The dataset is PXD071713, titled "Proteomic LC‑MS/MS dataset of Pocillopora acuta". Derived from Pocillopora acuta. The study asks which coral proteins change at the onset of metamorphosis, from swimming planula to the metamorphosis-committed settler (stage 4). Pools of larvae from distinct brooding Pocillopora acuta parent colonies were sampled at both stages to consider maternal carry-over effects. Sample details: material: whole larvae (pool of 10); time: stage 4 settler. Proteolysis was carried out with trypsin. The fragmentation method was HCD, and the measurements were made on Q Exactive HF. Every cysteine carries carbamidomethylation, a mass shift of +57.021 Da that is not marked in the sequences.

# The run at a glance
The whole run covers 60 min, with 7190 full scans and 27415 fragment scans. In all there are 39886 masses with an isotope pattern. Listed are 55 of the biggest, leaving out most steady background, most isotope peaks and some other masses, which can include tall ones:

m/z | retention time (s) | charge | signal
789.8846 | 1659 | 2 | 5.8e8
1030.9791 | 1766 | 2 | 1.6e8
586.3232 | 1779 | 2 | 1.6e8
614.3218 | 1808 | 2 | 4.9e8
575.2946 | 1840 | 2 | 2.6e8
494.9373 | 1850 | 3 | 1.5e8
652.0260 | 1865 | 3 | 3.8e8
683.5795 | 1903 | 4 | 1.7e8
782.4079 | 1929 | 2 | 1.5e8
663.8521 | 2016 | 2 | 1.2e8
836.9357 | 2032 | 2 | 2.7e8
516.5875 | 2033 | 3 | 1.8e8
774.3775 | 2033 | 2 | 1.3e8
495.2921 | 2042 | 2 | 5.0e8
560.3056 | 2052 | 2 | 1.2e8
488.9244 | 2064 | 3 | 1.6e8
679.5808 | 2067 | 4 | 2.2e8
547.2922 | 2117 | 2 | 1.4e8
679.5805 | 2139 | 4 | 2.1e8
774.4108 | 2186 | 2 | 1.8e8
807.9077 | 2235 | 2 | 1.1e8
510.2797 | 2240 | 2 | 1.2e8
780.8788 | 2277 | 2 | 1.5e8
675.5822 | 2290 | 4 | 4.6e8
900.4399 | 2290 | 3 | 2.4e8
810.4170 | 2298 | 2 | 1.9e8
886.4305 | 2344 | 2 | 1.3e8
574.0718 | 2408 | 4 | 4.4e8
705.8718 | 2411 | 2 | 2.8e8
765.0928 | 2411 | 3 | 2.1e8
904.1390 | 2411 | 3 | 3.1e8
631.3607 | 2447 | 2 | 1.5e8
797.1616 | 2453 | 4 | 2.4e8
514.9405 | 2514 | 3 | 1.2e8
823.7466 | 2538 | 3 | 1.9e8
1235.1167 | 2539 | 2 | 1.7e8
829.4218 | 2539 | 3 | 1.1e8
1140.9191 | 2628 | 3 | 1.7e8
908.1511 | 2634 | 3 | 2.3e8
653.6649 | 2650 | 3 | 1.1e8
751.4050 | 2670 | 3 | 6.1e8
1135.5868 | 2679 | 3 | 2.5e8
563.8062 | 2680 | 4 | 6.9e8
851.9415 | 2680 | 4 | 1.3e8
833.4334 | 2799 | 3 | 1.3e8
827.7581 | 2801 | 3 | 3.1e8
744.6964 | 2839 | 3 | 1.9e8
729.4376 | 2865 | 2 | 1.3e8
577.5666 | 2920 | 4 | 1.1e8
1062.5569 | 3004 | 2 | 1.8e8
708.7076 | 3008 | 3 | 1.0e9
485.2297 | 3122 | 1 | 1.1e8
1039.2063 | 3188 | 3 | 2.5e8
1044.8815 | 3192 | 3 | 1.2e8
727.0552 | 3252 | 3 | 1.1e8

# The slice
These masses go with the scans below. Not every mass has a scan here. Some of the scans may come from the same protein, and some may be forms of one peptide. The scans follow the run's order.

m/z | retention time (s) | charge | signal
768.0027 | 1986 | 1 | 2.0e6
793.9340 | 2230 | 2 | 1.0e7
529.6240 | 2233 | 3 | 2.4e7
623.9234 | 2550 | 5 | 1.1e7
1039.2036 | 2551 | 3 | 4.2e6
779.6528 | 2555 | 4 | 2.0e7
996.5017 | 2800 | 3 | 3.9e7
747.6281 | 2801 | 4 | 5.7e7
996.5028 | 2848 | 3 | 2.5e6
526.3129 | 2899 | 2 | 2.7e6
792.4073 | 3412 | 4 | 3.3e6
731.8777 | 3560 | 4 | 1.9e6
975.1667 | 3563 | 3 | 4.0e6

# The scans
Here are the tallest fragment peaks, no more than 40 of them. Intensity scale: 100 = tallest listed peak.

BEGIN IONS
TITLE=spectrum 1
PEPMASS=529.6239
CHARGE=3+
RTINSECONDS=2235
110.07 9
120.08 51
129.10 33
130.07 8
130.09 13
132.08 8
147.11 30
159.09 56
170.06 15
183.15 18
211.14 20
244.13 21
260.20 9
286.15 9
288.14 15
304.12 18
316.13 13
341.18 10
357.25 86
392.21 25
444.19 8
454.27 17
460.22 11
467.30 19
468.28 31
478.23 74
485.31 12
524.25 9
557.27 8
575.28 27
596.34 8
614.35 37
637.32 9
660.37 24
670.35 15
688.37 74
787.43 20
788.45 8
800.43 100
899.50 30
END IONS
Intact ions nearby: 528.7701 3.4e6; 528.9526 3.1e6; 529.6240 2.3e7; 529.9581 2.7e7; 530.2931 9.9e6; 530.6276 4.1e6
Peptide call: KDSFPLVWEQPLK (prob. 99%)
Labelled peaks:
800.43,y6
357.25,y3
478.23,b4
688.37,b6
159.09,Imm-W
120.08,Imm-F
614.35,y5
129.10,y1-H2O
468.28,y4-NH3
899.50,y7
147.11,y1
575.28,b5
392.21,y6-NH3^2
660.37,a6
244.13,b2
787.43,b7
211.14,internal PL
467.30,y4-H2O
183.15,internal PL-CO
670.35,b6-H2O
288.14,b5^2
316.13,internal WE
130.09,y1-NH3
485.31,y4
460.22,b4-H2O
260.20,y2
286.15,internal VW
596.34,y5-H2O
444.19,internal WEQ
557.27,b5-H2O

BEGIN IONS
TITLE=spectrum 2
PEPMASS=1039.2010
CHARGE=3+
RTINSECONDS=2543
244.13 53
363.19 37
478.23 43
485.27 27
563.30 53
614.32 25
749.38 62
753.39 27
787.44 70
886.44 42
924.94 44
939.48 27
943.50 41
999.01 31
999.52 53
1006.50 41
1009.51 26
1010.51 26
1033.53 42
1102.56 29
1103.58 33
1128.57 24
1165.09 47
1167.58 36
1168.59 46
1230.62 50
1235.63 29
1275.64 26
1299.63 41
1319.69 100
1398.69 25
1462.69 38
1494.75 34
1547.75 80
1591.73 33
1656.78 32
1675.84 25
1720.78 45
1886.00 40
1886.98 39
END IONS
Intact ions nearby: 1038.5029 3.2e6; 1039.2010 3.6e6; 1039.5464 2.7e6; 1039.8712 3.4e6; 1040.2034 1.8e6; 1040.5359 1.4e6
Relative to scan 1, the neutral mass is about 1528.73 Da heavier. Shared peaks include that scan's b2, b4 and b7. Moved by the same mass: that scan's y1 to 1675.84 (y14 here), y3 to 1886.00 (y16 here).
Peptide call: KDSFPLVWEQPLKGNTFELHWSITDK (prob. 99%)
Labelled peaks:
1319.69,y22^2
1547.75,y13
787.44,b7
749.38,y6
563.30,y5
244.13,b2
999.52,y8
1230.62,b10
1165.09,y19^2
478.23,b4
886.44,y7
1033.53,p-NH3^3
943.50,y16^2
1886.00,y16
363.19,y3
999.01,y17-NH3^2
1102.56,b9
753.39,internal PLVWEQ
1275.64,y10
1675.84,y14
1128.57,y9

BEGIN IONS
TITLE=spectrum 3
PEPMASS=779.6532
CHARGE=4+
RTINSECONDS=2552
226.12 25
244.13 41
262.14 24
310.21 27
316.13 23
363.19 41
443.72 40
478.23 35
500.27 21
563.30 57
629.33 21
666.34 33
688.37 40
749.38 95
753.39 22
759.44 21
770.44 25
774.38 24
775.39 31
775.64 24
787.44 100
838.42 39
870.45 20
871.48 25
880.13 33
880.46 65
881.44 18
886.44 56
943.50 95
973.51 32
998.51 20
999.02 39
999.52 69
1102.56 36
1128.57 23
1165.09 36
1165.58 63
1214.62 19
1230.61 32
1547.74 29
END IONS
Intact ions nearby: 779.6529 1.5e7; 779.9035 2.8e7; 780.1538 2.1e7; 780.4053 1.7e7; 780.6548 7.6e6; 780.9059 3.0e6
Same neutral mass as scan 2, at another charge and at about the same time. The peaks in common include scan 2's y5, y6, y7, y8, y9, y13, y16^2 and y19^2.
Peptide call: KDSFPLVWEQPLKGNTFELHWSITDK (prob. 99%)
Labelled peaks:
787.44,b7
943.50,y16^2
749.38,y6
999.52,y8
1165.58,y19^2 isotope
563.30,y5
886.44,y7
244.13,b2
363.19,y3
688.37,b6
443.72,y7^2
838.42,y14^2
999.02,y17-NH3^2
1102.56,b9
1165.09,y19^2
478.23,b4
880.13,y22^3
973.51,b8
1230.61,b10
775.39,p-NH3^4
1547.74,y13
310.21,internal PLV
226.12,b2-H2O
262.14,y2
775.64,p-NH3^4 isotope
774.38,y13^2
1128.57,y9
316.13,internal WE
753.39,internal PLVWEQ
629.33,y16^3
759.44,a7
500.27,y8^2
998.51,y17-H2O^2
1214.62,y20^2

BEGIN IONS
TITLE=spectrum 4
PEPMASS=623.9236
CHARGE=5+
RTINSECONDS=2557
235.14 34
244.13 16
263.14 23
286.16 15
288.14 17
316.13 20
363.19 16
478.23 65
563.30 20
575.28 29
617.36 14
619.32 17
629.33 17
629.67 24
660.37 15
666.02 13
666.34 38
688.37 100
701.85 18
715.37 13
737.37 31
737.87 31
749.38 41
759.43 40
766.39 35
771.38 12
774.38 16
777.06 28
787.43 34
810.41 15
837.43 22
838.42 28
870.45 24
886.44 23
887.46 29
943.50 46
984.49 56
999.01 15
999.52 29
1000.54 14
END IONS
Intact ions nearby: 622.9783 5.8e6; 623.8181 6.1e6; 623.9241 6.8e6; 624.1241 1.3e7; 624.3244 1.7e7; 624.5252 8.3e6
Same neutral mass as scan 2, at another charge and at about the same time. Shared peaks include that scan's b4, b7, y3, y5, y6, y7, y8 and y16^2.
Peptide call: KDSFPLVWEQPLKGNTFELHWSITDK (prob. 99%)
Labelled peaks:
688.37,b6
478.23,b4
943.50,y16^2
749.38,y6
787.43,b7
999.52,y8
575.28,b5
838.42,y14^2
777.06,y19^3
629.67,y16^3 isotope
870.45,b15^2
886.44,y7
563.30,y5
316.13,internal WE
629.33,y16^3
288.14,b5^2
363.19,y3
774.38,y13^2
244.13,b2
999.01,y17-NH3^2
660.37,a6
286.16,internal VW

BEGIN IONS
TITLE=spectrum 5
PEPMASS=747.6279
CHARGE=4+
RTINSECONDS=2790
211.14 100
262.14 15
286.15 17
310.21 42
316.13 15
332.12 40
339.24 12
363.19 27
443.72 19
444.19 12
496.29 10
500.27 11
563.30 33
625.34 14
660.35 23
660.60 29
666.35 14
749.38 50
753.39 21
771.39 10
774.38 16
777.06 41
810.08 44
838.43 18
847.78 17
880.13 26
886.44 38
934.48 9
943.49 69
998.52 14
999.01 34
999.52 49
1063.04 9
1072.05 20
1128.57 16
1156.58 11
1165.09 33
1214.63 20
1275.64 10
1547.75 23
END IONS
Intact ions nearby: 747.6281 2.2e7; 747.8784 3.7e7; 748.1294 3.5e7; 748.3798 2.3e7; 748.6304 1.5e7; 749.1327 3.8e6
Relative to scan 2, the neutral mass is about 128.10 Da lighter. Recurring here: scan 2's y6, y7, y8, y9, y10, y13, y16^2 and y19^2.
Peptide call: DSFPLVWEQPLKGNTFELHWSITDK (prob. 99%)
Labelled peaks:
211.14,internal PL
943.49,y16^2
749.38,y6
999.52,y8
810.08,y20^3
310.21,internal PLV
777.06,y19^3
332.12,b3-H2O
886.44,y7
999.01,y17-NH3^2
1165.09,y19^2
563.30,y5
660.60,y22^4 isotope
363.19,y3
880.13,y22^3
1547.75,y13
660.35,y22^4
753.39,internal PLVWEQ
1072.05,y18^2
1214.63,y20^2
443.72,y7^2
838.43,y14^2
847.78,y21^3
286.15,internal VW
774.38,y13^2
1128.57,y9
316.13,internal WE
262.14,y2
998.52,y17-H2O^2
625.34,internal PLVWE
444.19,internal WEQ
339.24,internal PLK
500.27,y8^2
496.29,internal PLVW
1275.64,y10
1063.04,y18-H2O^2

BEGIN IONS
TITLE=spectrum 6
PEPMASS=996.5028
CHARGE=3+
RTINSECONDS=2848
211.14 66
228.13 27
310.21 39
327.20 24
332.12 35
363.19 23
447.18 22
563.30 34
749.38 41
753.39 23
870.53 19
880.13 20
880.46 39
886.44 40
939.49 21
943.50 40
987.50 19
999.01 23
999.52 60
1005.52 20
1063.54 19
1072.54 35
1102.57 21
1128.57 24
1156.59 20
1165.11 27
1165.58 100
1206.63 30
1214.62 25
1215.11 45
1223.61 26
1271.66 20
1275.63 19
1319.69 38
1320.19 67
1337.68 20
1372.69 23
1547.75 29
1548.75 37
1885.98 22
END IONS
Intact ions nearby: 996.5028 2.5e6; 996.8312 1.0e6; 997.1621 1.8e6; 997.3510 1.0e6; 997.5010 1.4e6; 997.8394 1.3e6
Same neutral mass as scan 5, at another charge. Shared peaks include scan 5's y7, y8, y9, y10, y13, y16^2, y20^2 and y22^3.
Peptide call: DSFPLVWEQPLKGNTFELHWSITDK (prob. 99%)
Labelled peaks:
1320.19,y22^2 isotope
211.14,internal PL
999.52,y8
1215.11,y20^2 isotope
749.38,y6
943.50,y16^2
886.44,y7
310.21,internal PLV
1319.69,y22^2
1548.75,y13 isotope
332.12,b3-H2O
563.30,y5
1547.75,y13
1214.62,y20^2
1128.57,y9
363.19,y3
999.01,y17-NH3^2
753.39,internal PLVWEQ
1885.98,y16
447.18,b4
880.13,y22^3
1156.59,y19-NH3^2
1063.54,y18-NH3^2
1275.63,y10

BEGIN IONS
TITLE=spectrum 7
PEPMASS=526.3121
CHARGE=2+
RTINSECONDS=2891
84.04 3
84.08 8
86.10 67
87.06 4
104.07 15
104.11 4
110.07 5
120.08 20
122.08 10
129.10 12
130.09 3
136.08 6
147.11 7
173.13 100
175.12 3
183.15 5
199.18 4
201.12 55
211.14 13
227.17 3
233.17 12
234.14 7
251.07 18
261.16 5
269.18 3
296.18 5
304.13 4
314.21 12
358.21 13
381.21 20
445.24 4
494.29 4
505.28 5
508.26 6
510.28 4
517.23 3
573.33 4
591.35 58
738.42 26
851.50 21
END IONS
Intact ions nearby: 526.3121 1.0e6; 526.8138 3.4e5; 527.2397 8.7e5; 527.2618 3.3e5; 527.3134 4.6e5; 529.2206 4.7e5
Peptide call: SLLFPLFSK (prob. 99%)
Labelled peaks:
173.13,a2
86.10,Imm-L/I
591.35,y5
201.12,b2
738.42,y6
851.50,y7
381.21,y3
120.08,Imm-F
211.14,internal PL
358.21,internal LFP
314.21,b3
129.10,y1-H2O
233.17,internal LF-CO
84.08,Imm-K-NH3
234.14,y2
147.11,y1
261.16,internal LF
296.18,y5^2
183.15,internal PL-CO
505.28,internal FPLF
199.18,internal LL-CO
227.17,internal LL
130.09,y1-NH3

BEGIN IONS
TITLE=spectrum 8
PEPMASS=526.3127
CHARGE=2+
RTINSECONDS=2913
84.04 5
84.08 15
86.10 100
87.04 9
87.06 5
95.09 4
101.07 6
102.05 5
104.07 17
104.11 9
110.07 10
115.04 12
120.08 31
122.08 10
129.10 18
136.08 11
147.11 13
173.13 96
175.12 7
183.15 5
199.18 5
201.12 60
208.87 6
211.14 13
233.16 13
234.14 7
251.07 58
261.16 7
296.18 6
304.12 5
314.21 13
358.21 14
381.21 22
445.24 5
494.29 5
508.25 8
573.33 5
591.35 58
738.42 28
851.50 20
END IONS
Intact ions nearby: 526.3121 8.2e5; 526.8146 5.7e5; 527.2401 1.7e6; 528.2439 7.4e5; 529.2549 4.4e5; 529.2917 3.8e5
The same precursor as scan 7 and at about the same time. The peaks in common include that scan's b3, y1, y2, y3, y5, y5^2, y6 and y7.
Peptide call: SLLFPLFSK (prob. 99%)
Labelled peaks:
86.10,Imm-L/I
173.13,a2
201.12,b2
591.35,y5
120.08,Imm-F
738.42,y6
381.21,y3
851.50,y7
129.10,y1-H2O
84.08,Imm-K-NH3
358.21,internal LFP
211.14,internal PL
233.16,internal LF-CO
314.21,b3
147.11,y1
234.14,y2
261.16,internal LF
296.18,y5^2
445.24,internal PLFS
573.33,y5-H2O
183.15,internal PL-CO
494.29,y4

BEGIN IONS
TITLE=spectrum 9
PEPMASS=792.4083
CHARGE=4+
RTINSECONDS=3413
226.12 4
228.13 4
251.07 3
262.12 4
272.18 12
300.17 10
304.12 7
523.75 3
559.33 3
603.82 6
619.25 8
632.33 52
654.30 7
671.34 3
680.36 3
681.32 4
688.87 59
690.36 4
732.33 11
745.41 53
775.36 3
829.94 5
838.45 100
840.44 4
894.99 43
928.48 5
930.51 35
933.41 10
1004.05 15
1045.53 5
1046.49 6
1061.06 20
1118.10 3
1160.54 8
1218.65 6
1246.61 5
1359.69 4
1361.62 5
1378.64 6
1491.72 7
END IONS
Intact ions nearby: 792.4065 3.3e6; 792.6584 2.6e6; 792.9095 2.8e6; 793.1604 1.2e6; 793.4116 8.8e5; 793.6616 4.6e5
Peptide call: DKCGSAISNLNFAIWILGNFGTVEEVRR (prob. 90%)
Labelled peaks:
838.45,y14^2
688.87,y12^2
745.41,y13^2
632.33,y11^2
894.99,y15^2
930.51,y16^2
1061.06,y18^2
1004.05,y17^2
272.18,internal IW-CO
732.33,b7
933.41,b9
300.17,internal IW
1160.54,b11
619.25,b6
654.30,b12^2
1491.72,b14
603.82,y10^2
1378.64,b13
1046.49,b10
1361.62,b13-NH3
928.48,y8-NH3
1246.61,y11-NH3
829.94,y14-NH3^2
226.12,b2-H2O
228.13,internal NL
681.32,b13-NH3^2
262.12,internal NF
1359.69,y12-NH3
523.75,b10^2
680.36,y12-NH3^2
559.33,y4
671.34,y5-NH3

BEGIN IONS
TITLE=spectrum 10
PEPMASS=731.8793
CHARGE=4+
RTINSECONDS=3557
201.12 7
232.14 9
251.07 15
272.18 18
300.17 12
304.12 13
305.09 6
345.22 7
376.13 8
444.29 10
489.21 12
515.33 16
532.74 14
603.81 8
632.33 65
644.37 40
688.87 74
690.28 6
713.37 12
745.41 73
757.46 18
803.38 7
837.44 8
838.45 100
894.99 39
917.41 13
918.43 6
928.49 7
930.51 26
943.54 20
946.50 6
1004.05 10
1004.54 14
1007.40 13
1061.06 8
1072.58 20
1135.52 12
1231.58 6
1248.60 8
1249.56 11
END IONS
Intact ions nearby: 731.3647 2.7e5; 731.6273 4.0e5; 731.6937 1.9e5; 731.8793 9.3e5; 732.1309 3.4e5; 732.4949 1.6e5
Peptide call: CGSAISNLNFAIWILGNFGTVEEVRR with an M+1 precursor (prob. 99%)
Labelled peaks:
838.45,y14^2
688.87,y12^2
745.41,y13^2
632.33,y11^2
894.99,y15^2
930.51,y16^2
272.18,internal IW-CO
1004.54,y17^2 isotope
917.41,b9
300.17,internal IW
1135.52,b11
489.21,b5
1004.05,y17^2
376.13,b4
1061.06,y18^2
603.81,y10^2
1248.60,b12
201.12,internal IS
928.49,y8-NH3
803.38,b8
305.09,b3
690.28,b7
1231.58,b12-NH3

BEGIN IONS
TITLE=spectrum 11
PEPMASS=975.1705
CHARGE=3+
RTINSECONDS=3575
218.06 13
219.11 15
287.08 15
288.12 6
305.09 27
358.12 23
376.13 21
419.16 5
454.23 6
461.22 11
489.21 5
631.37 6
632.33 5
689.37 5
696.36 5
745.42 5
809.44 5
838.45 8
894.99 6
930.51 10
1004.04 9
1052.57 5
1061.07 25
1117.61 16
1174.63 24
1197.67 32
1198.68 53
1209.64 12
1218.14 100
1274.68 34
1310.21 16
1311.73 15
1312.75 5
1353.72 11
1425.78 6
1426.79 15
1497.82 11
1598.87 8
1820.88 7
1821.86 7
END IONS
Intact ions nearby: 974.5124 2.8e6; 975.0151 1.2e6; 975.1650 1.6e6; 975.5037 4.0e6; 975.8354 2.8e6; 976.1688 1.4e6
Compared with scan 9, the neutral mass is about 243.11 Da lighter. Shared peaks include scan 9's y14^2, y15^2, y16^2, y17^2 and y18^2. Shifted by that mass: that scan's b6 to 376.13 (b4 here), b7 to 489.21 (b5 here).
Peptide call: CGSAISNLNFAIWILGNFGTVEEVRR (prob. 99%)
Labelled peaks:
1218.14,y21^2
1274.68,y22^2
305.09,b3
1061.07,y18^2
1174.63,y20^2
358.12,b4-H2O
376.13,b4
1310.21,y23^2
1117.61,y19^2
287.08,b3-H2O
219.11,internal FA
218.06,b2
1209.64,y21-NH3^2
1353.72,y24^2
461.22,a5
930.51,y16^2
1004.04,y17^2
838.45,y14^2
894.99,y15^2
489.21,b5

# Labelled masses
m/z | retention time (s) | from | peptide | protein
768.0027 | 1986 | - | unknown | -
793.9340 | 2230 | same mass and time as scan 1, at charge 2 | KDSFPLVWEQPLK | Choloylglycine hydrolase/NAAA C-terminal domain-containing protein (A0AAU9XLW7)
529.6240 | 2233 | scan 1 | KDSFPLVWEQPLK | Choloylglycine hydrolase/NAAA C-terminal domain-containing protein (A0AAU9XLW7)
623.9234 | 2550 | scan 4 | KDSFPLVWEQPLKGNTFELHWSITDK | Choloylglycine hydrolase/NAAA C-terminal domain-containing protein (A0AAU9XLW7)
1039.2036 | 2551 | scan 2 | KDSFPLVWEQPLKGNTFELHWSITDK | Choloylglycine hydrolase/NAAA C-terminal domain-containing protein (A0AAU9XLW7)
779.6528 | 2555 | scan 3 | KDSFPLVWEQPLKGNTFELHWSITDK | Choloylglycine hydrolase/NAAA C-terminal domain-containing protein (A0AAU9XLW7)
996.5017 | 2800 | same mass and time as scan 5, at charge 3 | DSFPLVWEQPLKGNTFELHWSITDK | Choloylglycine hydrolase/NAAA C-terminal domain-containing protein (A0AAU9XLW7)
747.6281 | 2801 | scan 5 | DSFPLVWEQPLKGNTFELHWSITDK | Choloylglycine hydrolase/NAAA C-terminal domain-containing protein (A0AAU9XLW7)
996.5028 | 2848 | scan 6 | DSFPLVWEQPLKGNTFELHWSITDK | Choloylglycine hydrolase/NAAA C-terminal domain-containing protein (A0AAU9XLW7)
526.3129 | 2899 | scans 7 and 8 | SLLFPLFSK | Choloylglycine hydrolase/NAAA C-terminal domain-containing protein (A0AAU9XLW7)
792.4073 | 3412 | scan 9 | DKCGSAISNLNFAIWILGNFGTVEEVRR | Choloylglycine hydrolase/NAAA C-terminal domain-containing protein (A0AAU9XLW7)
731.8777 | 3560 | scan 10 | CGSAISNLNFAIWILGNFGTVEEVRR with an M+1 precursor | Choloylglycine hydrolase/NAAA C-terminal domain-containing protein (A0AAU9XLW7)
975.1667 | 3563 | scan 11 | CGSAISNLNFAIWILGNFGTVEEVRR | Choloylglycine hydrolase/NAAA C-terminal domain-containing protein (A0AAU9XLW7)

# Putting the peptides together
- Scans 1, 2, 3, 4, 5, 6, 7, 8, 9, 10 and 11: 6 peptides of Choloylglycine hydrolase/NAAA C-terminal domain-containing protein (PMEA_00025238, A0AAU9XLW7, Pocillopora meandrina). These scans cover residues 105-113, 120-147 and 151-176 of its 370 residues.